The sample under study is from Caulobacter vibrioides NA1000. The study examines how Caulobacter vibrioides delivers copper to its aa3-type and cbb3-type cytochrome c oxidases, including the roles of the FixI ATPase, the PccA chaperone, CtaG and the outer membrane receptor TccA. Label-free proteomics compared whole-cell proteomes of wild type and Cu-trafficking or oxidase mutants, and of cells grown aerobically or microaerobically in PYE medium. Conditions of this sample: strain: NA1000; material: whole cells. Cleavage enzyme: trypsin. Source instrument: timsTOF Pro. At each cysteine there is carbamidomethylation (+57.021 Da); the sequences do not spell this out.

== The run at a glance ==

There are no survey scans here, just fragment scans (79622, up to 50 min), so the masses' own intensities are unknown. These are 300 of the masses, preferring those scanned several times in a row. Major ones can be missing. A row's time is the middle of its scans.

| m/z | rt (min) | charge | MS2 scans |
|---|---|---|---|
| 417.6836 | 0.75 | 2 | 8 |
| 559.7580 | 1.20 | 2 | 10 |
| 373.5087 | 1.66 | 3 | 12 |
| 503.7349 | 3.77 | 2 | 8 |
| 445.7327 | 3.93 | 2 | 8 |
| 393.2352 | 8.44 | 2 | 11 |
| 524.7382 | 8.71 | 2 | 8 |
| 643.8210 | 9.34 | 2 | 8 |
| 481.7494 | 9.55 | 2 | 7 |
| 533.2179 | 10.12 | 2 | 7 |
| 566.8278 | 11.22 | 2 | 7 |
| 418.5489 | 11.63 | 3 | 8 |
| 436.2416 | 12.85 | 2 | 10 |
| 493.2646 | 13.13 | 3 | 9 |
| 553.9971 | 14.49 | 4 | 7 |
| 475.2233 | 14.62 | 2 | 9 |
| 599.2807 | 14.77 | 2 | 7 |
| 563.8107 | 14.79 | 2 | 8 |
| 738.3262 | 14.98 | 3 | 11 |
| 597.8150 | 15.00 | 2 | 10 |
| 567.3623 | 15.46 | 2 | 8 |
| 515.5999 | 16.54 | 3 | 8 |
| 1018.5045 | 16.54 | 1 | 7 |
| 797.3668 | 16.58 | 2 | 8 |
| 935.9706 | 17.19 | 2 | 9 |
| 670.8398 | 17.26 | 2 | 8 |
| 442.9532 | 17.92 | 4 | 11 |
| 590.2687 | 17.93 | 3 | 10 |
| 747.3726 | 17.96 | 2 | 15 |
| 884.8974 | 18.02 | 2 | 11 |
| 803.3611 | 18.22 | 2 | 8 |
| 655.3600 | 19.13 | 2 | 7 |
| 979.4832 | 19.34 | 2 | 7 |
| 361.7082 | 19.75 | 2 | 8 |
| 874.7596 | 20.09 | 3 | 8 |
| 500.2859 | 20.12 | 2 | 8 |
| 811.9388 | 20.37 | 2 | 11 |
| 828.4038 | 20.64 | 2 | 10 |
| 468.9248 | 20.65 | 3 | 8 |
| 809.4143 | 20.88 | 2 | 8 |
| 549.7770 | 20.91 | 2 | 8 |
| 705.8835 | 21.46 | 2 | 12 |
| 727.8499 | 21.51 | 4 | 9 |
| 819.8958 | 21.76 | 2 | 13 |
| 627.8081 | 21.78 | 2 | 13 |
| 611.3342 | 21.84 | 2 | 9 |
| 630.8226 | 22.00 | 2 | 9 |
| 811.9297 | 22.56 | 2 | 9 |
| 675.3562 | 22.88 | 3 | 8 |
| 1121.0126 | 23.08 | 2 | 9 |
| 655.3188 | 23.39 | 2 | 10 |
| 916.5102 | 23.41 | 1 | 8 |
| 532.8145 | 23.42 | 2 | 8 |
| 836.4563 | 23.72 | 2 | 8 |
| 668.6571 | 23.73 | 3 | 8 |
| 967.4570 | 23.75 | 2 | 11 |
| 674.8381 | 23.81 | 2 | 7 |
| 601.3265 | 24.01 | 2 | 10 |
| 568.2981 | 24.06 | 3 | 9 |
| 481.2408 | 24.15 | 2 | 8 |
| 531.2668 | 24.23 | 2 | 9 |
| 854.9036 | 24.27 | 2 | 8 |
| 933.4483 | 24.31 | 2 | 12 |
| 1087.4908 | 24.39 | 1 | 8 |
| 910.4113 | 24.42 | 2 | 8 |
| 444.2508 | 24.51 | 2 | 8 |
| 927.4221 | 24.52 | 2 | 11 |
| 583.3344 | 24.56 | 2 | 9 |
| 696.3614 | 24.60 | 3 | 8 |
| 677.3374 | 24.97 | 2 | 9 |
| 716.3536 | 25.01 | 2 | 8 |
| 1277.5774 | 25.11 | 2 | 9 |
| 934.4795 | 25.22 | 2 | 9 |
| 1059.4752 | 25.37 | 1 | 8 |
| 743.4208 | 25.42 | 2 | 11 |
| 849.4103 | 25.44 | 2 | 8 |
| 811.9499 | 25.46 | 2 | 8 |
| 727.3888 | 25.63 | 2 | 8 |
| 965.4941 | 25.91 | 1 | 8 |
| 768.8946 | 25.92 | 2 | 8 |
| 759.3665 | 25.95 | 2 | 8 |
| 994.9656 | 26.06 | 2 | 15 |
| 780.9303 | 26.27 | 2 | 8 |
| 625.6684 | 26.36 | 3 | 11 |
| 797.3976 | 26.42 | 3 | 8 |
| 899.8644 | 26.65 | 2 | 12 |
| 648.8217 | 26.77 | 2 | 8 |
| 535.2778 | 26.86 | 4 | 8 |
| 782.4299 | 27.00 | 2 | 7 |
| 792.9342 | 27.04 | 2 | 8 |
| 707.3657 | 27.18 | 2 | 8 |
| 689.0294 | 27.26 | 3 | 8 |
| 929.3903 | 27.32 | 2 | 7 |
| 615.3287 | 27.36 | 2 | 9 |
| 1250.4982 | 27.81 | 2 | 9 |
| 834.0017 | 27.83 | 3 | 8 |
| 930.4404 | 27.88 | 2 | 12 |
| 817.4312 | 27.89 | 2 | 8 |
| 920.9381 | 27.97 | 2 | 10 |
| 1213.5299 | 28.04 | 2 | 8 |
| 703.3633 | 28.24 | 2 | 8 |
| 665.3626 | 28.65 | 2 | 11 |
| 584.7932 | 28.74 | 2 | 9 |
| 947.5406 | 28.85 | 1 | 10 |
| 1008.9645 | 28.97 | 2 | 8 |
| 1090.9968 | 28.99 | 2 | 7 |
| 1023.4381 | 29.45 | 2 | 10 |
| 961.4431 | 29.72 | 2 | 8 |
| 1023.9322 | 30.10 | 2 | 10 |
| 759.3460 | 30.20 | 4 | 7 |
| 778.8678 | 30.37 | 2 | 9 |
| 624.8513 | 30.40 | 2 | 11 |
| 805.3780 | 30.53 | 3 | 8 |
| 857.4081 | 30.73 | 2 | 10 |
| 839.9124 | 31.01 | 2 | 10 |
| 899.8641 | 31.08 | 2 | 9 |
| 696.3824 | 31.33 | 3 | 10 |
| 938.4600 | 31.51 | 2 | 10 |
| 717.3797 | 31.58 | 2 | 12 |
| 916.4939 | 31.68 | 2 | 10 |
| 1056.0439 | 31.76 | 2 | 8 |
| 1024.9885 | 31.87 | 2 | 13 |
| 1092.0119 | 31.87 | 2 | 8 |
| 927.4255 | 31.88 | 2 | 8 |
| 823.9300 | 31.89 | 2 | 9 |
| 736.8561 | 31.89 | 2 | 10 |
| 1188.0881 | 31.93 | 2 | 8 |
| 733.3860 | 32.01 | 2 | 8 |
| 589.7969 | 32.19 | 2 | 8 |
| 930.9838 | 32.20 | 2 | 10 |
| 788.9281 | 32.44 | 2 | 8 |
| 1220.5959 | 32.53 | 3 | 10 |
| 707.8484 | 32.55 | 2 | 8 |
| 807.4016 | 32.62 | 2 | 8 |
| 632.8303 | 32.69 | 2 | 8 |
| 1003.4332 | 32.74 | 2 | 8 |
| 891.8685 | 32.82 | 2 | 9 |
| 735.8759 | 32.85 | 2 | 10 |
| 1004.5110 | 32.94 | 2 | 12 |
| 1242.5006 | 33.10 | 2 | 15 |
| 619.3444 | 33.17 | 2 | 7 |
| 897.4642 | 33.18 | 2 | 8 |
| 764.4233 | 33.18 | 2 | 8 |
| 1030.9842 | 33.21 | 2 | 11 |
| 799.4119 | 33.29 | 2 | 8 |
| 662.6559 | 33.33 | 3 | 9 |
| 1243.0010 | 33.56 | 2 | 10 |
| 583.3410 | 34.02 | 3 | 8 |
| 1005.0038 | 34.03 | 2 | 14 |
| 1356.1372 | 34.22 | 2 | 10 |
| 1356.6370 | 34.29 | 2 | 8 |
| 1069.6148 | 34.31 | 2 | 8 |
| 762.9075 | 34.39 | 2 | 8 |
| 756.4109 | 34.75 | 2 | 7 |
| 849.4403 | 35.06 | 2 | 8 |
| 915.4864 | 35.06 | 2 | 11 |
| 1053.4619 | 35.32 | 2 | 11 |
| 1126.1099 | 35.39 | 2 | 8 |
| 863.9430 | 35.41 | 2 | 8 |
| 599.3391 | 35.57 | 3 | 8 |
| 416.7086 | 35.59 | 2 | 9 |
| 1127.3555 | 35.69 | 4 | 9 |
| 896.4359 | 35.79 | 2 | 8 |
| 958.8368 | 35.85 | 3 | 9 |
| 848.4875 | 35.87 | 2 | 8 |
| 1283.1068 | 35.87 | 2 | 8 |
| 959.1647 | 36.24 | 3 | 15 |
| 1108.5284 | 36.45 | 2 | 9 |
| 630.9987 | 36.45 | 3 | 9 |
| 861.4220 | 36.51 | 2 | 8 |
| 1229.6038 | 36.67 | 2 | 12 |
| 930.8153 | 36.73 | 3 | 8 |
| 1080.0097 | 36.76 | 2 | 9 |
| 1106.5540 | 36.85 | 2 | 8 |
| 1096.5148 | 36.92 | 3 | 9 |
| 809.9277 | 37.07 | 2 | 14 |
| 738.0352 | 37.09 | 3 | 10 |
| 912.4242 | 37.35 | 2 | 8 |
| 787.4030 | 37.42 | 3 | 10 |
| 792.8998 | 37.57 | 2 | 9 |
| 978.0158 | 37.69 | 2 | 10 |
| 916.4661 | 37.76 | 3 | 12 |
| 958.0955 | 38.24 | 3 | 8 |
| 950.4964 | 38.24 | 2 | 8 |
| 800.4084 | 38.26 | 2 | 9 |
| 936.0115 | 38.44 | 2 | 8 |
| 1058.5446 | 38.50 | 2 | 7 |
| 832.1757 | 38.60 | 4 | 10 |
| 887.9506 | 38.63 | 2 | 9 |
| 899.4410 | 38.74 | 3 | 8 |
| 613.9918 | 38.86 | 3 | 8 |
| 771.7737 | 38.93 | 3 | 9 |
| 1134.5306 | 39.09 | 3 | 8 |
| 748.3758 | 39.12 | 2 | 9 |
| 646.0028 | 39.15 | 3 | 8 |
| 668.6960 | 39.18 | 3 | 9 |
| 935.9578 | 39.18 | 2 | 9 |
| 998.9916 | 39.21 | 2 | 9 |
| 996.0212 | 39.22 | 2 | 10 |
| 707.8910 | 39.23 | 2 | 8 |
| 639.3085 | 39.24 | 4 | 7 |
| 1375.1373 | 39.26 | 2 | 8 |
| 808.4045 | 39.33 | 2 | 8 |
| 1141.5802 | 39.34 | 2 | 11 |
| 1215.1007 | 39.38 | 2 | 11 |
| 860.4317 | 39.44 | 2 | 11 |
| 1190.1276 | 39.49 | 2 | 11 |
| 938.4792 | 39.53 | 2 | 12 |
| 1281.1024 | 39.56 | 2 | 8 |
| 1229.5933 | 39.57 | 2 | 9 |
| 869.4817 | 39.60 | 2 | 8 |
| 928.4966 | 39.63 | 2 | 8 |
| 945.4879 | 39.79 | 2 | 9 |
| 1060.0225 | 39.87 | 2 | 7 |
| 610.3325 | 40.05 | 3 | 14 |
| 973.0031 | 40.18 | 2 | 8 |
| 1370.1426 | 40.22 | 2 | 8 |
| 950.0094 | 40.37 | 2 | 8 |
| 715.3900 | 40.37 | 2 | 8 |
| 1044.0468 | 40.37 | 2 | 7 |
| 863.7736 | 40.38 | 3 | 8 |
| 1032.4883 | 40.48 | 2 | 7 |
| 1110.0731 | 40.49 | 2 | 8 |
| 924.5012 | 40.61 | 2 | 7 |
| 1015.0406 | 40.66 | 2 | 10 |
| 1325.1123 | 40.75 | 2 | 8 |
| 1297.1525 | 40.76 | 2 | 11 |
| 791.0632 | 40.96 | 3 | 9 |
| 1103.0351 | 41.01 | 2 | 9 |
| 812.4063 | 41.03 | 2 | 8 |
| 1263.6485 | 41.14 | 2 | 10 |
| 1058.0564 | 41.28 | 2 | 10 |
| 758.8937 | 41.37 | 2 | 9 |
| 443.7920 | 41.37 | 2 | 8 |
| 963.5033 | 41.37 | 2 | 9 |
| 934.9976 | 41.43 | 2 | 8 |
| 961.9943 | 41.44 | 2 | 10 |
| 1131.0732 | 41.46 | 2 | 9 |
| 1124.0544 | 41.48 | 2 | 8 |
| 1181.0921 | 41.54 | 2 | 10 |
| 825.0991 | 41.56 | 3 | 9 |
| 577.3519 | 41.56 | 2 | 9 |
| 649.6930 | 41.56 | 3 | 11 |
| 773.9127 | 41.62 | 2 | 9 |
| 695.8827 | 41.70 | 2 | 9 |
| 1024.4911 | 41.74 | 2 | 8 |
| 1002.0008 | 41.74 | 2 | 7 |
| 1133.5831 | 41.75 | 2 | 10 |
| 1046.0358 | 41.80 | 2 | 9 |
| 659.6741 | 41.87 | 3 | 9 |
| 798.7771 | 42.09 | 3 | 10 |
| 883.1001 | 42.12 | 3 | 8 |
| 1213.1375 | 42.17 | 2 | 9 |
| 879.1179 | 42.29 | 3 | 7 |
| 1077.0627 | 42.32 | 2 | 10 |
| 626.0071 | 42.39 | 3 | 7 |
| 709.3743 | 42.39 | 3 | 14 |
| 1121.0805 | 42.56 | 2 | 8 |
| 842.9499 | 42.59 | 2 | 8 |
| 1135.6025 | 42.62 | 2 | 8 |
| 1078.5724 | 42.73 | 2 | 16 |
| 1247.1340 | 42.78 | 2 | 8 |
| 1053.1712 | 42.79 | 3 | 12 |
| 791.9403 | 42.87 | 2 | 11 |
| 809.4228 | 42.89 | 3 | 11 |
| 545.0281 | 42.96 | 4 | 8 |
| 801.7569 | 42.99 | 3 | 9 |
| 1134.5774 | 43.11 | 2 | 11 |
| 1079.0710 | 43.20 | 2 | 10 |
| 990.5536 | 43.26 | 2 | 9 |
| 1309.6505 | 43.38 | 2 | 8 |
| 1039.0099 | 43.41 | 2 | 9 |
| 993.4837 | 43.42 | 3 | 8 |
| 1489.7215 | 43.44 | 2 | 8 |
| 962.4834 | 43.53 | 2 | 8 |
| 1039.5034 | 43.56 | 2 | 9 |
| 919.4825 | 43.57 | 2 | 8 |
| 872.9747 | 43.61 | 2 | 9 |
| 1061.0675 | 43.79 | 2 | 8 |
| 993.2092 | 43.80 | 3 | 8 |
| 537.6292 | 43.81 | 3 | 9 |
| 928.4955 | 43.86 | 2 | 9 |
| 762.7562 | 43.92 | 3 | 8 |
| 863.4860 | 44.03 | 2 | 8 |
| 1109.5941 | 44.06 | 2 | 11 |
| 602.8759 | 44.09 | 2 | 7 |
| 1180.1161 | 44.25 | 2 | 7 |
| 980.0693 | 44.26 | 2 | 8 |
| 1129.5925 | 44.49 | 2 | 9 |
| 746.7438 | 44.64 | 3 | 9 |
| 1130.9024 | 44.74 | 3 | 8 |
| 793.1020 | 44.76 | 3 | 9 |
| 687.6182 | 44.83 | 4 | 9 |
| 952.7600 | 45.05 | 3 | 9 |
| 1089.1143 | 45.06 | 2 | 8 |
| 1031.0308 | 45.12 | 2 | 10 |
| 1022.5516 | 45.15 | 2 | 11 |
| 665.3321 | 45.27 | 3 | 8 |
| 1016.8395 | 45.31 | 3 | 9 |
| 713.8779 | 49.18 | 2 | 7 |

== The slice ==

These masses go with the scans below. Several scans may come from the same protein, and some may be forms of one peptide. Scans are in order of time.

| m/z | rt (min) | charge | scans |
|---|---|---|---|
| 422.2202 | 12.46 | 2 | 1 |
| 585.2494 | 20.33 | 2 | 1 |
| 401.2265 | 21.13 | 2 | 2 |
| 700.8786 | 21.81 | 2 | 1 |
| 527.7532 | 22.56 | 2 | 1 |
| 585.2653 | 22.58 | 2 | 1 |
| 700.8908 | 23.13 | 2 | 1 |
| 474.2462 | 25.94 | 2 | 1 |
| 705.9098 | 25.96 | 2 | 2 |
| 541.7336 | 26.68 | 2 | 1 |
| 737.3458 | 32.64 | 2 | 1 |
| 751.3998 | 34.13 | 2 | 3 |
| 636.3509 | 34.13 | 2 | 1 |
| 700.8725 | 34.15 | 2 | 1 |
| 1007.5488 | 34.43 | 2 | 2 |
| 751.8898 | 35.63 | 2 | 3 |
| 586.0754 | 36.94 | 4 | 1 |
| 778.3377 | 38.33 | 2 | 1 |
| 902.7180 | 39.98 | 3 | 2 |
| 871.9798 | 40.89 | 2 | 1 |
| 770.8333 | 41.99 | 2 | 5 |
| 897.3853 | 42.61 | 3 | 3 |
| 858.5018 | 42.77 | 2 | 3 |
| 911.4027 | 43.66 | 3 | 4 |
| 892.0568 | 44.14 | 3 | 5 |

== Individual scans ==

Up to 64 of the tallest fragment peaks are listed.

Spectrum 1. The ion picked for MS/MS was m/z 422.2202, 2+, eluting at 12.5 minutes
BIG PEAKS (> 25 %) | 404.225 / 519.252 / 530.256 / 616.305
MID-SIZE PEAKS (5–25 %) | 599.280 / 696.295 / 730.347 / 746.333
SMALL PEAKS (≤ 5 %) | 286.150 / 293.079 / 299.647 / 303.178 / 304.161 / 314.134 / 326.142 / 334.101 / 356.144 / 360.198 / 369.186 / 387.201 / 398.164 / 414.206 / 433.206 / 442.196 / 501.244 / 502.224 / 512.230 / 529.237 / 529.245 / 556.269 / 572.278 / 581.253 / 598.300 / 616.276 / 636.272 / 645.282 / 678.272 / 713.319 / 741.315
Interpretation: INPDTQR
Reliability: secure
Competing matches: none in contention
Source protein: 30S ribosomal protein S1 (CCNA_03702, A0A0H3CCW5)
Fragment ions:
y5+: 616.305
y3+: 404.225
y4+: 519.252
y6+: 730.347
y5-NH3+: 599.280
y4-H2O+: 501.244
y2+: 303.178
y2-NH3+: 286.150
y3-NH3+: 387.201
internal PDT: 314.134
y4-NH3+: 502.224
y6-NH3+: 713.319
internal PDTQ: 442.196
y5-H2O++: 299.647
y5-H2O+: 598.300
Likely co-fragmented peptide: VTDPEER, charge 2, m/z 423.20; its peaks: y2+ 304.161, y3+ 433.206, y4+ 530.256, y5+ 645.282, y6+ 746.333

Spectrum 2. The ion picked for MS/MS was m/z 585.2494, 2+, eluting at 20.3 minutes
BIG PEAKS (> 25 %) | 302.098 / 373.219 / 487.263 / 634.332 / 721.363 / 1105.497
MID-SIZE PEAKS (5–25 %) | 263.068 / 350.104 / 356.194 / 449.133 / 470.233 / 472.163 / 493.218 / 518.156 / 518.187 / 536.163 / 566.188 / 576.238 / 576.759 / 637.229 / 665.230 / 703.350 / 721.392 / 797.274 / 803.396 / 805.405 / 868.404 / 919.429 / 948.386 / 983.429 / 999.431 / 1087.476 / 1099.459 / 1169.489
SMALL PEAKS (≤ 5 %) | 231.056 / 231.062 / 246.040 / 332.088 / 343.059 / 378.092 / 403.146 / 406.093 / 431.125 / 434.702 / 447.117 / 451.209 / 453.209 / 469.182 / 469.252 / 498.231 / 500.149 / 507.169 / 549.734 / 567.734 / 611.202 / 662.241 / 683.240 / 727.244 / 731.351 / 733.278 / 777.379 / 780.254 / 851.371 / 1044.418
Interpretation: ADDM[+15.9949]SFNPTR
Reliability: secure
Competing matches: none in contention
Source protein: 30S ribosomal protein S1 (CCNA_03702, A0A0H3CCW5)
Fragment ions:
y6+: 721.363
y3+: 373.219
y4+: 487.263
y5+: 634.332
b3+: 302.098
y8+: 983.429
y6-H2O+: 703.350
p+: 1169.489
y8-CH4SO+: 919.429
y7+: 868.404
b5-H2O+: 518.156
b4+: 449.133
p-H2O++: 576.238
b6-H2O+: 665.230
y4-NH3+: 470.233
b7+: 797.274
b5+: 536.163
y3-NH3+: 356.194
internal DM[+15.9949]S: 350.104
internal DM[+15.9949]: 263.068
b7-NH3+: 780.254
y7++: 434.702
internal DM[+15.9949]S-H2O: 332.088
y7-NH3+: 851.371
y9++: 549.734
b7-CH4SO+: 733.278
b6+: 683.240
y4-H2O+: 469.252
b4-H2O+: 431.125
internal DD: 231.062

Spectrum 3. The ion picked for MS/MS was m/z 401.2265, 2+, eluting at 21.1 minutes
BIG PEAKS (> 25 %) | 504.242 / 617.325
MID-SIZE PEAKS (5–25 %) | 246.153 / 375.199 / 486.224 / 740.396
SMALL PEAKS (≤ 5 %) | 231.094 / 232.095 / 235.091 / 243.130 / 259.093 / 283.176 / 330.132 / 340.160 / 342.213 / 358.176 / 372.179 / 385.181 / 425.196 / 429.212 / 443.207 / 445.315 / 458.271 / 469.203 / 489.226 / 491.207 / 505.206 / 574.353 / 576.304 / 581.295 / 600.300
Interpretation: AILEEAR
Reliability: secure
Competing matches: none in contention
Source protein: 30S ribosomal protein S1 (CCNA_03702, A0A0H3CCW5)
Fragment ions:
y5+: 617.325
y4+: 504.242
y3+: 375.199
y4-H2O+: 486.224
y2+: 246.153
y5-NH3+: 600.300
internal LEE: 372.179
y3-NH3+: 358.176
internal EE: 259.093
internal EEA: 330.132

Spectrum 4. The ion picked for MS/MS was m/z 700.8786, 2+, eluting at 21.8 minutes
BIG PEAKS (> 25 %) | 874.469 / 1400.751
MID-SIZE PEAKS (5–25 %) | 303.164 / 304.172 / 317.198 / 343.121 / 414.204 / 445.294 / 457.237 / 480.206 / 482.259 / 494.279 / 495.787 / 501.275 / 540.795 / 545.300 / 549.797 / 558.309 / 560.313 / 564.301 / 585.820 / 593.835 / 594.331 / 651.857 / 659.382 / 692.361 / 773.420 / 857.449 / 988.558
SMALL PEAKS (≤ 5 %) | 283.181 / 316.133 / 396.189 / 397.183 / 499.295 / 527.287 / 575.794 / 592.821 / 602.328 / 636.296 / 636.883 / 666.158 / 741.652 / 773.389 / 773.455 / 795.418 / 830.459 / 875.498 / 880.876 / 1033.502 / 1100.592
Interpretation: VDAQITNVDKAAR
Reliability: secure
Competing matches: none in contention
Source protein: 30S ribosomal protein S1 (CCNA_03702, A0A0H3CCW5)
Fragment ions:
p+: 1400.751
y8+: 874.469
y6+: 659.382
y7+: 773.420
y9++: 494.279
y4+: 445.294
y10-NH3++: 549.797
y5+: 560.313
y3+: 317.198
internal QITN: 457.237
p-NH3++: 692.361
y10++: 558.309
b4+: 414.204
y8-NH3+: 857.449
y11++: 593.835
b4-H2O+: 396.189
b5+: 527.287

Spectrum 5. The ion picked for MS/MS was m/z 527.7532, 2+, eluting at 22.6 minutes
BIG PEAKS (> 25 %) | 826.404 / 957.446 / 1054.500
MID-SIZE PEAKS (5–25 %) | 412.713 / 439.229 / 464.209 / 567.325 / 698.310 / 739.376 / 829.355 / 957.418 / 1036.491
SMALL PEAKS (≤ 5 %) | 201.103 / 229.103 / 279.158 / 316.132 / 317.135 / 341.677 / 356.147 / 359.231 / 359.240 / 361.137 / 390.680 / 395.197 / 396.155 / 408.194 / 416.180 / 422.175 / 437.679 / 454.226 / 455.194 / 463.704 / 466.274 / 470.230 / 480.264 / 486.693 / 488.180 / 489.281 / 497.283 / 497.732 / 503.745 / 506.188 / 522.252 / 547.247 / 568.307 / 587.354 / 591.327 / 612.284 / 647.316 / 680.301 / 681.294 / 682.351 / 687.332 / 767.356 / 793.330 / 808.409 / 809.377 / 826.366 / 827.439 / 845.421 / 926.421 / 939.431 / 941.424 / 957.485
Interpretation: PMSGDTYRK
Reliability: secure
Competing matches: none in contention
Source protein: 30S ribosomal protein S1 (CCNA_03702, A0A0H3CCW5)
Fragment ions:
y7+: 826.404
p+: 1054.500
y8+: 957.446
y4+: 567.325
y6+: 739.376
y7-NH3+: 809.377
y5+: 682.351
y3+: 466.274
b5+: 488.180
y8-H2O+: 939.431
b3+: 316.132
internal SGDT: 361.137
a2+: 201.103
b2+: 229.103
y5++: 341.677

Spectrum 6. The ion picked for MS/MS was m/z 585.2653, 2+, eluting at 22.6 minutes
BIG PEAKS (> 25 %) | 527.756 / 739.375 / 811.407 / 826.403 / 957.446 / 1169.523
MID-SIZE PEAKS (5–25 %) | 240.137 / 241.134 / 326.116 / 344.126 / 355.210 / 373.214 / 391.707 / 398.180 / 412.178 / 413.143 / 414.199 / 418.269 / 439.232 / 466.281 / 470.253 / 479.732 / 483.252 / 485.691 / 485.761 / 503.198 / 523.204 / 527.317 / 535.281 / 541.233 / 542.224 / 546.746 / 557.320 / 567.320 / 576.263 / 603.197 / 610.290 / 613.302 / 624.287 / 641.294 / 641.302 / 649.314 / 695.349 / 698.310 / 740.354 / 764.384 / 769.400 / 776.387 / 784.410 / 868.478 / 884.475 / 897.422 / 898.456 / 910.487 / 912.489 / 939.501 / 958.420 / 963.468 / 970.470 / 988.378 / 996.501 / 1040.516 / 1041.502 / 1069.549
Against scan 5, the neutral mass is about 115.02 Da heavier. Shared peaks include scan 5's y3+, y4+, y6+, y7+ and y8+. Moved by the same mass: scan 5's b2+ to 344.126 (b3+ here), b5+ to 603.197 (b6+ here).
Interpretation: DPMSGDTYRK
Reliability: secure
Competing matches: none in contention
Source protein: 30S ribosomal protein S1 (CCNA_03702, A0A0H3CCW5)
Fragment ions:
p+: 1169.523
y7+: 826.403
y6+: 739.375
y9++: 527.756
y8+: 957.446
b3+: 344.126
p-H2O++: 576.263
b3-H2O+: 326.116
y4+: 567.320
b6+: 603.197
y3+: 466.281
b4-H2O+: 413.143

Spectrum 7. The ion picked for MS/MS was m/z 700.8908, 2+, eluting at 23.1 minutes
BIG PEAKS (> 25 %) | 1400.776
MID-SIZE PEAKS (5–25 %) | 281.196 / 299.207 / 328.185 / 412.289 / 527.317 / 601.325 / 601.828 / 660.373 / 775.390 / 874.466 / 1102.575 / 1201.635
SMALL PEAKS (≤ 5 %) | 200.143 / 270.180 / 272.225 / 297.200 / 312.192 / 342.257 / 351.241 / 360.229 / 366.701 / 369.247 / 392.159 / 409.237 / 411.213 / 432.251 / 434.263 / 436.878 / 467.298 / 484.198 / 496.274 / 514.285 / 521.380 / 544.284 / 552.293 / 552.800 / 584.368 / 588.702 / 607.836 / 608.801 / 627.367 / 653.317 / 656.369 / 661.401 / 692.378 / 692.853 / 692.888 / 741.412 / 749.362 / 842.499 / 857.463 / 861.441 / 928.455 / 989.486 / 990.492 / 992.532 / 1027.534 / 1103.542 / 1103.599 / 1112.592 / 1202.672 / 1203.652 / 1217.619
Interpretation: AKVLDVDVEKER
Reliability: secure
Competing matches: none in contention
Source protein: 30S ribosomal protein S1 (CCNA_03702, A0A0H3CCW5)
Fragment ions:
p+: 1400.776
y7+: 874.466
b3+: 299.207
y9+: 1102.575
y6+: 775.390
b3-H2O+: 281.196
y10+: 1201.635
y10++ M+1: 601.828
y5+: 660.373
b5+: 527.317
y10++: 601.325
internal VLD: 328.185
b4+: 412.289
y3+: 432.251
y11-H2O++: 656.369
b7+: 741.412
p-NH3++: 692.378
b2+: 200.143
y8+: 989.486

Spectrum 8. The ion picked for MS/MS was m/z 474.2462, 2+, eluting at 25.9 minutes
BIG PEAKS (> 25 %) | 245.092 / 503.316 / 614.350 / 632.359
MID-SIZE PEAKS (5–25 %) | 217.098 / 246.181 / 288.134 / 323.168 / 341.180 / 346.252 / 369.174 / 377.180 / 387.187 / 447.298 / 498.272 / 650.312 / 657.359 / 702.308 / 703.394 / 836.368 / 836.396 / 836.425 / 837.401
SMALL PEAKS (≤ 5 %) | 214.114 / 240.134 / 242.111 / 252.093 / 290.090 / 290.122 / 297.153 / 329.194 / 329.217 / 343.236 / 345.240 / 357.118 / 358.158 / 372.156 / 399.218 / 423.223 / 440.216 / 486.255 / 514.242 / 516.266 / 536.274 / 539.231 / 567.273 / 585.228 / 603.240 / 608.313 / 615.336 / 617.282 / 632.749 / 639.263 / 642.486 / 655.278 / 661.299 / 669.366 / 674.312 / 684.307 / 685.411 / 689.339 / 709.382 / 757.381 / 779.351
Interpretation: D[-18.0106]FAEGTVVK
Reliability: probable
Competing matches: none in contention
Source protein: 30S ribosomal protein S1 (CCNA_03702, A0A0H3CCW5)
Fragment ions:
y6+: 632.359
y5+: 503.316
b2+: 245.092
y6-H2O+: 614.350
y7+: 703.394
a2+: 217.098
internal EGTV: 387.187
a3+: 288.134
b7+: 702.308
y2+: 246.181
b6-H2O+: 585.228
b7-H2O+: 684.307
b6+: 603.240
y6-NH3+: 615.336
a7+: 674.312

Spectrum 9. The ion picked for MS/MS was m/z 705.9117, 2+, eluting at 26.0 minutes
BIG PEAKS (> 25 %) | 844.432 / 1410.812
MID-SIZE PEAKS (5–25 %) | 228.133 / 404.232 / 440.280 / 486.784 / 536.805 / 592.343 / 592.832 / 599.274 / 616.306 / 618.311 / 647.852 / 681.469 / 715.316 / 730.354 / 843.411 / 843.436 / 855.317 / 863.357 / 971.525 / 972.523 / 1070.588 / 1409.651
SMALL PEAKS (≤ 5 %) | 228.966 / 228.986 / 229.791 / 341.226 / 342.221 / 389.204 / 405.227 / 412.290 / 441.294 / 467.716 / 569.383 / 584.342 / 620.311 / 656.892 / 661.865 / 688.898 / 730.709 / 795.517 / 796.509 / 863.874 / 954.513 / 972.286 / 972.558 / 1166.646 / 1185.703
Compared with scan 1, the neutral mass is about 567.38 Da heavier. Recurring here: scan 1's y3+, y5+ and y6+.
Interpretation: VQIVKINPDTQR
Reliability: secure
Competing matches: none in contention
Source protein: 30S ribosomal protein S1 (CCNA_03702, A0A0H3CCW5)
Fragment ions:
p+: 1410.812
y6+: 730.354
b2+: 228.133
y5+: 616.306
y8+: 971.525
b6+: 681.469
b4+: 440.280
y9+: 1070.588
y7+: 843.436
y5-NH3+: 599.274
y11-NH3++: 647.852
y3+: 404.232
y10++: 592.343
y8-NH3+: 954.513
y10-NH3+: 1166.646
b7+: 795.517
a4+: 412.290

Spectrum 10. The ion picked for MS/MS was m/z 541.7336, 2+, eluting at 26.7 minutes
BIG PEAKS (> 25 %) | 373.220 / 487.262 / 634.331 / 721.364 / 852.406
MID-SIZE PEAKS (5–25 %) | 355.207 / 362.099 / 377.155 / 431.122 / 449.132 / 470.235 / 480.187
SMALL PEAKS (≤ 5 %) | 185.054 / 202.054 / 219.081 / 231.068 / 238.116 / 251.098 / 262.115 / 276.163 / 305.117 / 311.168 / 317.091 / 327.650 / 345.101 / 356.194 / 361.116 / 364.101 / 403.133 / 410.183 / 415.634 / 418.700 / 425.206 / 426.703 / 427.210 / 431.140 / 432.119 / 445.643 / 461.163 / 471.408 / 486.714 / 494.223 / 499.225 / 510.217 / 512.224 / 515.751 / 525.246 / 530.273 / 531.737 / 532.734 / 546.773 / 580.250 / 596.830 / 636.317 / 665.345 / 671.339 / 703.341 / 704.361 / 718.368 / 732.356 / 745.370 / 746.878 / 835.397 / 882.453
Compared with scan 2, this peptide measures about 87.03 Da lighter. Shared peaks include scan 2's y3+, y4+, y5+ and y6+. Moved by the same mass: that scan's b4+ to 362.099 (b3+ here), b5+ to 449.132 (b4+ here).
Interpretation: DDMSFNPTR
Reliability: secure
Competing matches: none in contention
Source protein: 30S ribosomal protein S1 (CCNA_03702, A0A0H3CCW5)
Fragment ions:
y6+: 721.364
y3+: 373.220
y5+: 634.331
y4+: 487.262
y7+: 852.406
b3+: 362.099
b4+: 449.132
b4-H2O+: 431.122
y3-H2O+: 355.207
y4-NH3+: 470.235
internal MSFN: 480.187
y6-H2O+: 703.341
y3-NH3+: 356.194
y2+: 276.163
p-H2O++: 532.734
y7++: 426.703
internal MS: 219.081

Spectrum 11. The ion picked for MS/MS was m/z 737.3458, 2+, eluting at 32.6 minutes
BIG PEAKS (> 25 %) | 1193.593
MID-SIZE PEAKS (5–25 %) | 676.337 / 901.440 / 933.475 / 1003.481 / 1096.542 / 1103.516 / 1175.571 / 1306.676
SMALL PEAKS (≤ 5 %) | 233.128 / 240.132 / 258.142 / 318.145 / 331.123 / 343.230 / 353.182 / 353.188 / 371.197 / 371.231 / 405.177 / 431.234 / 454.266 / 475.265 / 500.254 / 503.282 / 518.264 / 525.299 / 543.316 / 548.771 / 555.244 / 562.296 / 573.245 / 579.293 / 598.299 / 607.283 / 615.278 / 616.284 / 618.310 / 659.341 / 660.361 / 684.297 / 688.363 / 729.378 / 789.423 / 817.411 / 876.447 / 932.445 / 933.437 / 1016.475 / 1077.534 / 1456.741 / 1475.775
Interpretation: Q[+0.9840]LQSDPWDGVEAK
Reliability: probable
Competing matches: QLQ[+0.9840]SDPWDGVEAK (outside chance)
Source protein: 30S ribosomal protein S1 (CCNA_03702, A0A0H3CCW5)
Fragment ions (first sequence):
y8+: 901.440
y10+: 1103.516
y9+: 1016.475
y5+: 503.282
b3-H2O+: 353.182
y6+: 618.310
y11++: 616.284
b5+: 573.245
y11-H2O++: 607.283
b3+: 371.197
b5-H2O+: 555.244

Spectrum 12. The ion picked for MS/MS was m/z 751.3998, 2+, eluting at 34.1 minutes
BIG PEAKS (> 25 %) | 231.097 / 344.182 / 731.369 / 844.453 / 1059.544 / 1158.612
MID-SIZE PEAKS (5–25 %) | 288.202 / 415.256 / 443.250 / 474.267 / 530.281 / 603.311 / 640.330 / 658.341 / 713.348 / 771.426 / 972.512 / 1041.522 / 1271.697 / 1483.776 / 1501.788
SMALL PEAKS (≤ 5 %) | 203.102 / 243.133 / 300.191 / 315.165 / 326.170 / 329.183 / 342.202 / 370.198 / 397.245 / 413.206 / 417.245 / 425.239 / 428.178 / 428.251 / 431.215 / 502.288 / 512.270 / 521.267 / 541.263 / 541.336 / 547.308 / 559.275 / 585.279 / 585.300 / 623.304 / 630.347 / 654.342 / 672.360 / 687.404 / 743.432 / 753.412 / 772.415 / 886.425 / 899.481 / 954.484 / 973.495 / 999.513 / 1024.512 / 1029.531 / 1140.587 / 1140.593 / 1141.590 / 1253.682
Interpretation: TELVSQLQEGEIR
Reliability: secure
Competing matches: none in contention
Source protein: 30S ribosomal protein S1 (CCNA_03702, A0A0H3CCW5)
Fragment ions:
y9+: 1059.544
b3+: 344.182
y6+: 731.369
y7+: 844.453
b2+: 231.097
y10+: 1158.612
y8+: 972.512
y11+: 1271.697
b4+: 443.250
y5+: 603.311
y4+: 474.267
p+: 1501.788
b5+: 530.281
a4+: 415.256
b6-H2O+: 640.330
b6+: 658.341
y2+: 288.202
b7+: 771.426
a2+: 203.102
b5-H2O+: 512.270
b7-H2O+: 753.412
y10-NH3+: 1141.590
b3-H2O+: 326.170
y11-H2O+: 1253.682
b8+: 899.481
y3+: 417.245
internal LVSQ: 428.251
b4-H2O+: 425.239
y10-H2O+: 1140.593
internal SQL: 329.183
internal LVS: 300.191
internal VSQ: 315.165
a7+: 743.432
a5+: 502.288
y5-H2O+: 585.300
internal ELV: 342.202
a6+: 630.347
y9-H2O++: 521.267
internal EL: 243.133

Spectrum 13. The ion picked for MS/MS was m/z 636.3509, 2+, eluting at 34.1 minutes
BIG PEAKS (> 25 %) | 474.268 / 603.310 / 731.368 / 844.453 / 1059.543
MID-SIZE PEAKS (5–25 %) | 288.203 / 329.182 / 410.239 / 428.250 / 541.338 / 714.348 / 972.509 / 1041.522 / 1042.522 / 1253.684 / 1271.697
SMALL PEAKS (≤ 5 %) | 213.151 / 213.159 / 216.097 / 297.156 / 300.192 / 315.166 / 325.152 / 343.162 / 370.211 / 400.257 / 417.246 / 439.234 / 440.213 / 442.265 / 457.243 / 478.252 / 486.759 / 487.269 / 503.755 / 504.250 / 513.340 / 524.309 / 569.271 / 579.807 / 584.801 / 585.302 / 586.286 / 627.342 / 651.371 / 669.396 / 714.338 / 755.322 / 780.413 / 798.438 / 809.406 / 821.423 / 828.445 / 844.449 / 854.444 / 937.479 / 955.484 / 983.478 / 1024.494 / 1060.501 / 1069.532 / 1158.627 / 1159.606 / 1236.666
Compared with scan 12, the neutral mass is about 230.10 Da lighter. The peaks in common include scan 12's y2+, y3+, y4+, y5+, y6+, y7+, y8+ and y9+. Shifted by that mass: that scan's b4+ to 213.159 (b2+ here), b5+ to 300.192 (b3+ here), b6+ to 428.250 (b4+ here), b7+ to 541.338 (b5+ here), b8+ to 669.396 (b6+ here).
Interpretation: LVSQLQEGEIR
Reliability: secure
Competing matches: none in contention
Source protein: 30S ribosomal protein S1 (CCNA_03702, A0A0H3CCW5)
Fragment ions:
y9+: 1059.543
y6+: 731.368
y7+: 844.453
y5+: 603.310
y4+: 474.268
p+: 1271.697
y9-NH3+: 1042.522
b4+: 428.250
y8+: 972.509
y2+: 288.203
b5+: 541.338
internal SQL: 329.182
b4-H2O+: 410.239
p-H2O++: 627.342
y4-NH3+: 457.243
a5+: 513.340
y5-H2O+: 585.302
internal SQ: 216.097
y3+: 417.246
b2+: 213.159
y5-NH3+: 586.286
y6-NH3+: 714.338
y10++: 579.807
b6+: 669.396
a4+: 400.257
b7+: 798.438
b3+: 300.192
y8++: 486.759
internal VSQ-H2O: 297.156
b5-NH3+: 524.309
internal VSQ: 315.166
y8-NH3+: 955.484
internal QLQ: 370.211

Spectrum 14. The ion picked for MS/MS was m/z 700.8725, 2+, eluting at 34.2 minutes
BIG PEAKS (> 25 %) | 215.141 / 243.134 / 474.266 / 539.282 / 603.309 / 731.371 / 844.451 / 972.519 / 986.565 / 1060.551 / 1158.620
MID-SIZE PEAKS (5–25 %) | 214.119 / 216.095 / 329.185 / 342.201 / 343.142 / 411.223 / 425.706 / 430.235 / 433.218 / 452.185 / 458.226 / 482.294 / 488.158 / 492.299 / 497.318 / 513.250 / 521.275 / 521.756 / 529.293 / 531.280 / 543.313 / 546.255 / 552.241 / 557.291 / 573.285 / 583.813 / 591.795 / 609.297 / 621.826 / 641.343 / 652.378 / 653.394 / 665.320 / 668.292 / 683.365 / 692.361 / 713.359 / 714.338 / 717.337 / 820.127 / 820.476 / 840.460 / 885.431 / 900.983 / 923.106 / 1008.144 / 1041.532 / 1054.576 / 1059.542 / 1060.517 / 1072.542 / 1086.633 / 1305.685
Against scan 12, the neutral mass is about 101.05 Da lighter. Shared peaks include scan 12's y4+, y5+, y6+, y7+, y8+, y9+ and y10+. Moved by the same mass: that scan's b3+ to 243.134 (b2+ here), b4+ to 342.201 (b3+ here), b6+ to 557.291 (b5+ here).
Interpretation: ELVSQLQEGEIR
Reliability: secure
Competing matches: none in contention
Source protein: 30S ribosomal protein S1 (CCNA_03702, A0A0H3CCW5)
Fragment ions:
y7+: 844.451
y6+: 731.371
b2+: 243.134
y4+: 474.266
a2+: 215.141
y10+: 1158.620
y5+: 603.309
b5-H2O+: 539.282
y8+: 972.519
y9+: 1059.542
y6-H2O+: 713.359
internal SQ: 216.095
b5+: 557.291
b4-H2O+: 411.223
y9-H2O+: 1041.532
y6-NH3+: 714.338
p-NH3++: 692.361
b3+: 342.201
y9-NH3++: 521.756

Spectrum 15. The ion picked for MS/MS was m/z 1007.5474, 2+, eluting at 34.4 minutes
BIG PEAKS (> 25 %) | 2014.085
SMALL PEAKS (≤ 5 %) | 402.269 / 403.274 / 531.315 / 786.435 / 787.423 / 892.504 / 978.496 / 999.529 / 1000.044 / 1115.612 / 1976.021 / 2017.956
Interpretation: TELVSQLQEGEIREGVVK
Reliability: probable
Competing matches: none in contention
Source protein: 30S ribosomal protein S1 (CCNA_03702, A0A0H3CCW5)
Fragment ions:
p+: 2014.085
y10+: 1115.612
y14++: 786.435
y4+: 402.269
y16++: 892.504
y5+: 531.315

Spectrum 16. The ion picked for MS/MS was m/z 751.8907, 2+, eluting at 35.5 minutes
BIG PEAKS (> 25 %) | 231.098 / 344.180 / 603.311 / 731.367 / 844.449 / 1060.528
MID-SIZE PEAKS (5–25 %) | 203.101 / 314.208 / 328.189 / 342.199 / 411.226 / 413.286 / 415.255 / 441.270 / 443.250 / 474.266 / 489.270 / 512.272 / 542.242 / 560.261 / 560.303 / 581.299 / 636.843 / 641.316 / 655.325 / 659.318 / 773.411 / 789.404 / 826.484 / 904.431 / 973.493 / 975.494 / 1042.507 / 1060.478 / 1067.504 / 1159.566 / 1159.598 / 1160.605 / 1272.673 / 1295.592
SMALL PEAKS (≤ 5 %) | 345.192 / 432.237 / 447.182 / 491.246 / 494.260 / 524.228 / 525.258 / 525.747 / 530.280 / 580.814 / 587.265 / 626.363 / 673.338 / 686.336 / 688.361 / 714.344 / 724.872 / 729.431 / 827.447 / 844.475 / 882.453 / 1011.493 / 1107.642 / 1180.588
Compared with scan 12, this peptide measures about 0.98 Da heavier. Shared peaks include that scan's b2+, b3+, b4+, b5+, y4+, y5+, y6+ and y7+. Shifted by that mass: that scan's b6+ to 659.318, y8+ to 973.493, y9+ to 1060.528, y10+ to 1159.598, y11+ to 1272.673.
Interpretation: TELVSQ[+0.9840]LQEGEIR
Reliability: secure
Competing matches: none in contention
Source protein: 30S ribosomal protein S1 (CCNA_03702, A0A0H3CCW5)
Fragment ions:
y9+: 1060.528
b3+: 344.180
y6+: 731.367
y7+: 844.449
b2+: 231.098
y5+: 603.311
y4+: 474.266
b4+: 443.250
y10+ M+1: 1160.605
y8+: 973.493
y10+: 1159.598
b6-H2O+: 641.316
y11+: 1272.673
y9-H2O+: 1042.507
b5-H2O+: 512.272
b6+: 659.318
y11++: 636.843
a4+: 415.255
a2+: 203.101
y6-NH3+: 714.344
b5+: 530.280
b9-H2O+: 1011.493
b8-H2O+: 882.453

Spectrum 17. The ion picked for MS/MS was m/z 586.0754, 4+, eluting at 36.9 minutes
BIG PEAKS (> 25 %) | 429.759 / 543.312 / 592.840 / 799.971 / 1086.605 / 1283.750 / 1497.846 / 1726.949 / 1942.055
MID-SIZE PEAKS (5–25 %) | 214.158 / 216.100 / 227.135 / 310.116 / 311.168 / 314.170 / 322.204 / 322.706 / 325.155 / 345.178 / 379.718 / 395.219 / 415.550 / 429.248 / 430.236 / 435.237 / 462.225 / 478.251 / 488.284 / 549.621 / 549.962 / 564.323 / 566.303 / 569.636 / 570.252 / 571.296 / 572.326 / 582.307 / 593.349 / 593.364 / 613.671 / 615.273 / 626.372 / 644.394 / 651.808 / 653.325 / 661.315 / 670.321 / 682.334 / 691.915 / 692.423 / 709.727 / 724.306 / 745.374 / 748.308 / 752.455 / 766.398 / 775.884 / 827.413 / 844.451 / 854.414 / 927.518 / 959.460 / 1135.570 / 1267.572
Interpretation: IVSTSQEVDVVVLDVDPSKRR
Reliability: secure
Competing matches: none in contention
Source protein: 30S ribosomal protein S1 (CCNA_03702, A0A0H3CCW5)
Fragment ions:
y13+: 1497.846
y11+: 1283.750
y10++: 592.840
y9++: 543.312
b9+: 959.460
y5++: 322.204
b8+: 844.451
y6++: 379.718
y16++: 927.518
y8-NH3++: 478.251
internal VDV: 314.170
y12++: 691.915
y7++: 429.248
b8-NH3+: 827.413
b7+: 745.374
y5-NH3+: 626.372

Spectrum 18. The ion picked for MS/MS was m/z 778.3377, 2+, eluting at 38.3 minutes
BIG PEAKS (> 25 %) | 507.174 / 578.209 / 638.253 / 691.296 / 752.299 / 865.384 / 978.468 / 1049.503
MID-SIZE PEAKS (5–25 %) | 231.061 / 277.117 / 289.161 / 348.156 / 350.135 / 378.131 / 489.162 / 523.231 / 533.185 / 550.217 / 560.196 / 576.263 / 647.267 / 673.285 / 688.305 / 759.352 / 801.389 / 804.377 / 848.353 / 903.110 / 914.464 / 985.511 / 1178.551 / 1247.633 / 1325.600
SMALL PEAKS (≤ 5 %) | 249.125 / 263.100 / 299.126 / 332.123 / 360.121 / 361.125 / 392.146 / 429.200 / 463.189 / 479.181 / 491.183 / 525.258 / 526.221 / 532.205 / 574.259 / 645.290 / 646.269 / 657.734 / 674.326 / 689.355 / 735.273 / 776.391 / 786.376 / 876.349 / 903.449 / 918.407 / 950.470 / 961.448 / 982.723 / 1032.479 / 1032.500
Interpretation: DDFEALLNDSM[+15.9949]GGR
Reliability: secure
Competing matches: none in contention
Source protein: 30S ribosomal protein S1 (CCNA_03702, A0A0H3CCW5)
Fragment ions:
y7+: 752.299
b5+: 578.209
y8+: 865.384
b6+: 691.296
y9+: 978.468
b4+: 507.174
y10+: 1049.503
y6+: 638.253
y12+: 1325.600
b3+: 378.131
y7-CH4SO+: 688.305
y5+: 523.231
y8-CH4SO+: 801.389
internal FEA: 348.156
b5-H2O+: 560.196
b7+: 804.377
y3+: 289.161
y11+: 1178.551
y9-CH4SO+: 914.464
a5+: 550.217
y8-NH3+: 848.353
internal FE: 277.117
y10-CH4SO+: 985.511
b4-H2O+: 489.162
b6-H2O+: 673.285
a3+: 350.135
b2+: 231.061
b7-H2O+: 786.376
internal DFE: 392.146
a4+: 479.181
y6-CH4SO+: 574.259
y7-NH3+: 735.273
b3-H2O+: 360.121
internal FE-CO: 249.125
y9-NH3+: 961.448
y10++: 525.258
b8+: 918.407
y10-NH3+: 1032.479

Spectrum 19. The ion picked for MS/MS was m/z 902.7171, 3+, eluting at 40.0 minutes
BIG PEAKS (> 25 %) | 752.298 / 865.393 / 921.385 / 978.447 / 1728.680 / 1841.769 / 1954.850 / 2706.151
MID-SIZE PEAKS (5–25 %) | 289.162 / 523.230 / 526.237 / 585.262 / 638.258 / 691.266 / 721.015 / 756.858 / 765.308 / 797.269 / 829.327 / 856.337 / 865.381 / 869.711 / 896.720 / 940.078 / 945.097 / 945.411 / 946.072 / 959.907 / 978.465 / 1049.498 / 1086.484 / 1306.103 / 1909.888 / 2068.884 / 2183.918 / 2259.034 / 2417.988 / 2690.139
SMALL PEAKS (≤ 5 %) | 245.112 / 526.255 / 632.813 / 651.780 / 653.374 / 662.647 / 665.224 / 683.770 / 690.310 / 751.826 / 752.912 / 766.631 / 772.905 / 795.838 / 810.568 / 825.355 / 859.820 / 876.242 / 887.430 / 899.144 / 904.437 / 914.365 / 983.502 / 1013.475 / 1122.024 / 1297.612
Relative to scan 18, the neutral mass is about 1150.47 Da heavier. Shared peaks include scan 18's y3+, y5+, y6+, y7+, y8+, y9+ and y10+. Moved by the same mass: scan 18's b5+ to 1728.680 (b15+ here), b6+ to 1841.769 (b16+ here), b7+ to 1954.850 (b17+ here), b8+ to 2068.884 (b18+ here).
Interpretation: ADDM[+15.9949]SFNPTRDDFEALLNDSM[+15.9949]GGR
Reliability: probable
Competing matches: none in contention
Source protein: 30S ribosomal protein S1 (CCNA_03702, A0A0H3CCW5)
Fragment ions:
p+: 2706.151
b16+: 1841.769
y7+: 752.298
b15+: 1728.680
b17+: 1954.850
b16++: 921.385
y8+: 865.381
y9+: 978.465
y6+: 638.258
y17+: 1909.888
y5+: 523.230
p-H2O+++: 896.720
b14++: 829.327
b19+: 2183.918
y10+: 1049.498
internal PTRDD: 585.262
b7+: 797.269
b18+: 2068.884
b21+: 2417.988
b15-NH3++: 856.337
y3+: 289.162
b12++: 691.266
b6-H2O+: 665.224

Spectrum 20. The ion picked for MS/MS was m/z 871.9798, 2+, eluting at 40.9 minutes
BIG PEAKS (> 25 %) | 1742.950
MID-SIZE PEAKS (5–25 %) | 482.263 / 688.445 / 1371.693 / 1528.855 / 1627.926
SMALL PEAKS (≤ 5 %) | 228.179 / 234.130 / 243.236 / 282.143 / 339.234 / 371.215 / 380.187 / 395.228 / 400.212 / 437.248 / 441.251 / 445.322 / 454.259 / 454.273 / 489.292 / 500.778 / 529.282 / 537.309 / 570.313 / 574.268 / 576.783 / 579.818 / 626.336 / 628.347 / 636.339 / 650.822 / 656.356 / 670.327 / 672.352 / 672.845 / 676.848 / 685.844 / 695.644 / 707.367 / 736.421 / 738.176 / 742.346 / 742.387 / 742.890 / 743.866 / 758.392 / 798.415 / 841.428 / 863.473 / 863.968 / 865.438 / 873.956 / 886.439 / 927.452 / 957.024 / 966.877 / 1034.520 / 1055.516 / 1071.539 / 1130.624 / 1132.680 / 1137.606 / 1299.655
Interpretation: DVGPLMGKEQPFAILK
Reliability: secure
Competing matches: none in contention
Source protein: 30S ribosomal protein S1 (CCNA_03702, A0A0H3CCW5)
Fragment ions:
p+: 1742.950
y14+: 1528.855
y6+: 688.445
y15+: 1627.926
b5+: 482.263
b13++: 685.844
y13++: 736.421
b8+: 798.415
b10+: 1055.516
b14++ M+1: 742.890
p-NH3++ M+1: 863.968
b7+: 670.327
b9+: 927.452
b14++: 742.387
b11++: 576.783
p-NH3++: 863.473
b12+: 1299.655
b13-H2O++: 676.848

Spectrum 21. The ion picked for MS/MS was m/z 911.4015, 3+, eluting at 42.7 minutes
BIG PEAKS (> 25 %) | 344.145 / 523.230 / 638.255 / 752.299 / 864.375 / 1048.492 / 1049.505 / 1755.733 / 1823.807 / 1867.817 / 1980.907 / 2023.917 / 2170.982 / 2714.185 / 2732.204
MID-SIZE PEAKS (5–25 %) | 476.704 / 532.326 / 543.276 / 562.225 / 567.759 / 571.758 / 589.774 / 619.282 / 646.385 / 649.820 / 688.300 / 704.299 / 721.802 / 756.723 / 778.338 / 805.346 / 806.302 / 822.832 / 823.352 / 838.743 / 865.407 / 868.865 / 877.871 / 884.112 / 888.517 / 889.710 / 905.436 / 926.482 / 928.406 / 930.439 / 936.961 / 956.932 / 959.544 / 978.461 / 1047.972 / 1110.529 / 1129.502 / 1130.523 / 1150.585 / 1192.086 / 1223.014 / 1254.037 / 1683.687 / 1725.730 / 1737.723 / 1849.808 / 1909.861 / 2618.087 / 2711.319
Compared with scan 19, this peptide measures about 26.05 Da heavier. Recurring here: that scan's y5+, y6+, y7+, y9+, y10+ and y17+. Shifted by that mass: scan 19's b16+ to 1867.817.
Interpretation: [+42.0106]-ADDMSFNPTRDDFEALLNDSM[+15.9949]GGR
Reliability: probable
Competing matches: none in contention
Source protein: 30S ribosomal protein S1 (CCNA_03702, A0A0H3CCW5)
Fragment ions:
y7+: 752.299
b16+: 1867.817
y10+: 1049.505
y18+: 2023.917
y6+: 638.255
y5+: 523.230
y19+: 2170.982
y7-CH4SO+: 688.300
y20++: 1129.502
y17+: 1909.861
b14+: 1683.687
b18++: 1047.972
y14++: 778.338
y9+: 978.461
y11++: 589.774

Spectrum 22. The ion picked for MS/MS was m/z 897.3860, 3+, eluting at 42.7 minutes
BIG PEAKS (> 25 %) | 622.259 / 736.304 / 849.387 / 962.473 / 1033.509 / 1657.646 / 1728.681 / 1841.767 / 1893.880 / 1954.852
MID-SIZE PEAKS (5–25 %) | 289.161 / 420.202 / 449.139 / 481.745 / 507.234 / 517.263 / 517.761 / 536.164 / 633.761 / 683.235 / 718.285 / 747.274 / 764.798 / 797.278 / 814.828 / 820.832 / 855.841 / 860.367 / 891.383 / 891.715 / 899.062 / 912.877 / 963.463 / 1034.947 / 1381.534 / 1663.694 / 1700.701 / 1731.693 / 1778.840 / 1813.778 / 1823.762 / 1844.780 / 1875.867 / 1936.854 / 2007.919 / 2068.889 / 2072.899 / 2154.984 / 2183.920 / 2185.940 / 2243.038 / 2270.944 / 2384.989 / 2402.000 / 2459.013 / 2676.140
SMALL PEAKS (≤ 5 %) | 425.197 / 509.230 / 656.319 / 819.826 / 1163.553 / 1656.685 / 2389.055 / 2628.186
Compared with scan 19, the neutral mass is about 15.99 Da lighter. Shared peaks include that scan's b7+, b15+, b16+, b17+, b18+, b19+ and y3+. Shifted by that mass: that scan's b21+ to 2402.000, y5+ to 507.234, y6+ to 622.259, y7+ to 736.304, y8+ to 849.387.
Interpretation: ADDM[+15.9949]SFNPTRDDFEALLNDSMGGR
Reliability: secure
Competing matches: none in contention
Source protein: 30S ribosomal protein S1 (CCNA_03702, A0A0H3CCW5)
Fragment ions:
y7+: 736.304
y8+: 849.387
b15+: 1728.681
b16+: 1841.767
b17+: 1954.852
b14+: 1657.646
y17+: 1893.880
y6+: 622.259
y9+: 962.473
y10+: 1033.509
y18+: 2007.919
b7+: 797.278
a16+: 1813.778
y5+: 507.234
p-NH3+++: 891.715
b18+: 2068.889
b18++: 1034.947
y4+: 420.202
y3+: 289.161
b15-H2O++: 855.841
b16-H2O+: 1823.762
b21+: 2402.000
b5+: 536.164
b12+: 1381.534
b6+: 683.235
b19+: 2183.920
b17-H2O+: 1936.854
b20+: 2270.944
b16-NH3++: 912.877
p-H2O+++: 891.383
y10++ M+1: 517.761
y17-H2O+: 1875.867
y9++: 481.745
y19+: 2154.984
b13++: 764.798
y10++: 517.263
b11++: 633.761
b4+: 449.139
b21-NH3+: 2384.989
b22+: 2459.013
y8++: 425.197
y21+: 2389.055

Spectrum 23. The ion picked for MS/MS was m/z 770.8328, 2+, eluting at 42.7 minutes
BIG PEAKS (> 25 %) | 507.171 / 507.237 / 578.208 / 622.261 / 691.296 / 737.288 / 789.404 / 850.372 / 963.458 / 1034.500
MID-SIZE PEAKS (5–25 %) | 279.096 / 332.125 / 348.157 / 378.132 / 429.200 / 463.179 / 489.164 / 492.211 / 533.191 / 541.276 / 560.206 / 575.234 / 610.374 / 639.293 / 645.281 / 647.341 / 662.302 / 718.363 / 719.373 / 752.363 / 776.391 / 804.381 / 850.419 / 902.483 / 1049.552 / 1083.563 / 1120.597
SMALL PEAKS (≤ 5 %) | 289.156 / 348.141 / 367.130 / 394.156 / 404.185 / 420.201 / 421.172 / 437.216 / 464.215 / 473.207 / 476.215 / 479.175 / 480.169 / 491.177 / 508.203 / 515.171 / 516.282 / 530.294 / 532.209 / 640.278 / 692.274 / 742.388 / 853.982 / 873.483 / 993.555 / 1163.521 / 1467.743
Relative to scan 18, the neutral mass is about 15.01 Da lighter. The peaks in common include that scan's b3+, b4+, b5+, b6+, b7+ and y3+. Moved by the same mass: that scan's y7+ to 737.288, y8+ to 850.372, y9+ to 963.458, y10+ to 1034.500, y11+ to 1163.521.
Interpretation: DDFEALLN[+0.9840]DSMGGR
Reliability: secure
Competing matches: none in contention
Source protein: 30S ribosomal protein S1 (CCNA_03702, A0A0H3CCW5)
Fragment ions:
y8+: 850.372
y7+: 737.288
b5+: 578.208
y9+: 963.458
y10+: 1034.500
y5+: 507.237
y6+: 622.261
b4+: 507.171
b6+: 691.296
b3+: 378.132
internal FEA: 348.157
internal DFEA: 463.179
b4-H2O+: 489.164
b5-H2O+: 560.206
b7+: 804.381
y4+: 420.201
a4+: 479.175
y3+: 289.156
y11+: 1163.521

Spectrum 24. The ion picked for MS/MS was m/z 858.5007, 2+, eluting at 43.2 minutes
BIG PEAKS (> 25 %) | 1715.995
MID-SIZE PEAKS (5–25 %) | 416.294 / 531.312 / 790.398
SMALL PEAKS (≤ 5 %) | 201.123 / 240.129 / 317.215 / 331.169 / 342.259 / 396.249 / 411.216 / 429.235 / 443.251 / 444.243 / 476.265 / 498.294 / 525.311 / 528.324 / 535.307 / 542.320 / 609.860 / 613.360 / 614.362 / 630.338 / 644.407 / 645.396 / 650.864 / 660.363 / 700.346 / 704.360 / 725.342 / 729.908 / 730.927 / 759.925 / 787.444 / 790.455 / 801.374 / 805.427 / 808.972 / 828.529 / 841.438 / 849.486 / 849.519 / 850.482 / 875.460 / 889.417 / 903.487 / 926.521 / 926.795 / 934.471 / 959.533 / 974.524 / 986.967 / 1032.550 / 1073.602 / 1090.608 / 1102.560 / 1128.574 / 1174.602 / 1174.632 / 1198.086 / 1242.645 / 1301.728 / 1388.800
Interpretation: VVGIEKDFAIIDVGLK
Reliability: secure
Competing matches: none in contention
Source protein: 30S ribosomal protein S1 (CCNA_03702, A0A0H3CCW5)
Fragment ions:
p+: 1715.995
y4+: 416.294
y5+: 531.312
b12++: 650.864
b9+: 959.533
y10-NH3+: 1073.602
y8+: 828.529
y10+: 1090.608
y13++: 730.927
y3+: 317.215
y11++: 609.860
y15++: 808.972
p-H2O++: 849.486
b5+: 498.294
y6+: 644.407
Likely co-fragmented peptide: TLDLVAEALEQGETVK, charge 2, m/z 858.46; its peaks: b4+ 443.251, b5+ 542.320, b6+ 613.360, y7+ 790.398, y8+ 903.487, b9+ 926.521, y9+ 974.524, y11+ 1174.602

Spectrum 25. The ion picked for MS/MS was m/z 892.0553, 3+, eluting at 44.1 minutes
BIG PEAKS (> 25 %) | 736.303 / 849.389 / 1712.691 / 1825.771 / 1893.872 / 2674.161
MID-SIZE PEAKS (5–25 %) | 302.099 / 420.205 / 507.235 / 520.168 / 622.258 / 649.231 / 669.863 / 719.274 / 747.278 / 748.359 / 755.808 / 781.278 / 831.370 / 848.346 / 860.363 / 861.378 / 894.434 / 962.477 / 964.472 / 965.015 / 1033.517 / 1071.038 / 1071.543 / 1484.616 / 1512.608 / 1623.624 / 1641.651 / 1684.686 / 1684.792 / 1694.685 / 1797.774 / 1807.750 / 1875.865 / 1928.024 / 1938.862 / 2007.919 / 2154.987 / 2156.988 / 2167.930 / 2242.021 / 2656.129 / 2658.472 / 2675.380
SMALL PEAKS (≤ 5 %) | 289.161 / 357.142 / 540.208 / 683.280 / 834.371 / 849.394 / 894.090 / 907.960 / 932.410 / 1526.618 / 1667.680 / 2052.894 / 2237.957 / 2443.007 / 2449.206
Against scan 22, this peptide measures about 15.99 Da lighter. The peaks in common include that scan's y6+, y7+, y8+, y9+, y10+, y17+, y18+ and y19+. Shifted by that mass: that scan's b5+ to 520.168, b7+ to 781.278, b14+ to 1641.651, b15+ to 1712.691, b16+ to 1825.771.
Interpretation: ADDMSFNPTRDDFEALLNDSMGGR
Reliability: secure
Competing matches: none in contention
Source protein: 30S ribosomal protein S1 (CCNA_03702, A0A0H3CCW5)
Fragment ions:
y7+: 736.303
b15+: 1712.691
y8+: 849.389
b16+: 1825.771
p+: 2674.161
y17+: 1893.872
b14+: 1641.651
y9+: 962.477
b17+: 1938.862
y20+: 2242.021
y6+: 622.258
y10+: 1033.517
b15-H2O+: 1694.685
y18+: 2007.919
y19+: 2154.987
y5+: 507.235
b13+: 1512.608
b15-NH3++: 848.346
b16-H2O+: 1807.750
b3+: 302.099
b7+: 781.278
a15+: 1684.686
b6-H2O+: 649.231
a13+: 1484.616
b14-H2O+: 1623.624
y4+: 420.205
a16+: 1797.774
b19+: 2167.930
b5+: 520.168
y7-NH3+: 719.274
y8-H2O+: 831.370
y17-H2O+: 1875.865
b12++: 683.280
b20-NH3+: 2237.957
b22+: 2443.007
y3+: 289.161
b18+: 2052.894

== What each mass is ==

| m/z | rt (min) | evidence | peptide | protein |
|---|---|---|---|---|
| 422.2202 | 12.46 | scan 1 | INPDTQR | 30S ribosomal protein S1 (A0A0H3CCW5) |
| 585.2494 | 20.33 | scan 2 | ADDM[+15.9949]SFNPTR | 30S ribosomal protein S1 (A0A0H3CCW5) |
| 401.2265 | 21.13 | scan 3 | AILEEAR | 30S ribosomal protein S1 (A0A0H3CCW5) |
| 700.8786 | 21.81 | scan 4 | VDAQITNVDKAAR | 30S ribosomal protein S1 (A0A0H3CCW5) |
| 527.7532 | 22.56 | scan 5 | PMSGDTYRK | 30S ribosomal protein S1 (A0A0H3CCW5) |
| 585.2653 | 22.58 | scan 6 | DPMSGDTYRK | 30S ribosomal protein S1 (A0A0H3CCW5) |
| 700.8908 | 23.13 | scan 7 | AKVLDVDVEKER | 30S ribosomal protein S1 (A0A0H3CCW5) |
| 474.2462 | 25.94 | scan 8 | D[-18.0106]FAEGTVVK | 30S ribosomal protein S1 (A0A0H3CCW5) |
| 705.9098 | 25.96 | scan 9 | VQIVKINPDTQR | 30S ribosomal protein S1 (A0A0H3CCW5) |
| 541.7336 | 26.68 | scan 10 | DDMSFNPTR | 30S ribosomal protein S1 (A0A0H3CCW5) |
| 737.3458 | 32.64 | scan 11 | Q[+0.9840]LQSDPWDGVEAK (site uncertain) | 30S ribosomal protein S1 (A0A0H3CCW5) |
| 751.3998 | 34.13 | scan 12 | TELVSQLQEGEIR | 30S ribosomal protein S1 (A0A0H3CCW5) |
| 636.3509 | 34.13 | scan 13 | LVSQLQEGEIR | 30S ribosomal protein S1 (A0A0H3CCW5) |
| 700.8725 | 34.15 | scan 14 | ELVSQLQEGEIR | 30S ribosomal protein S1 (A0A0H3CCW5) |
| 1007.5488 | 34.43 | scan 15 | TELVSQLQEGEIREGVVK | 30S ribosomal protein S1 (A0A0H3CCW5) |
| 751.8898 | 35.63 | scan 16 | TELVSQ[+0.9840]LQEGEIR | 30S ribosomal protein S1 (A0A0H3CCW5) |
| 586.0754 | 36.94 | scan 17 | IVSTSQEVDVVVLDVDPSKRR | 30S ribosomal protein S1 (A0A0H3CCW5) |
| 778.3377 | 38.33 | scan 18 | DDFEALLNDSM[+15.9949]GGR | 30S ribosomal protein S1 (A0A0H3CCW5) |
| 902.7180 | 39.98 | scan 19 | ADDM[+15.9949]SFNPTRDDFEALLNDSM[+15.9949]GGR | 30S ribosomal protein S1 (A0A0H3CCW5) |
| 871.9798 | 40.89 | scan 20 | DVGPLMGKEQPFAILK | 30S ribosomal protein S1 (A0A0H3CCW5) |
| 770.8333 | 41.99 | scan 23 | DDFEALLN[+0.9840]DSMGGR | 30S ribosomal protein S1 (A0A0H3CCW5) |
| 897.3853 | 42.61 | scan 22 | ADDM[+15.9949]SFNPTRDDFEALLNDSMGGR | 30S ribosomal protein S1 (A0A0H3CCW5) |
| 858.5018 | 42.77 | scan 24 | VVGIEKDFAIIDVGLK | 30S ribosomal protein S1 (A0A0H3CCW5) |
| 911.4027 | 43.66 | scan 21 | [+42.0106]-ADDMSFNPTRDDFEALLNDSM[+15.9949]GGR | 30S ribosomal protein S1 (A0A0H3CCW5) |
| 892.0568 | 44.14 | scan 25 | ADDMSFNPTRDDFEALLNDSMGGR | 30S ribosomal protein S1 (A0A0H3CCW5) |

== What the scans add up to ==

- Scans 1, 2, 3, 4, 5, 6, 7, 8, 9, 10, 11, 12, 13, 14, 15, 16, 17, 18, 19, 20, 21, 22, 23, 24 and 25: 20 peptides of 30S ribosomal protein S1 (CCNA_03702, A0A0H3CCW5). These scans cover residues 2-34, 37-52, 153-168, 182-188, 193-210, 253-264, 271-283, 331-351, 427-438, 449-458 and 512-524 of its 569 residues.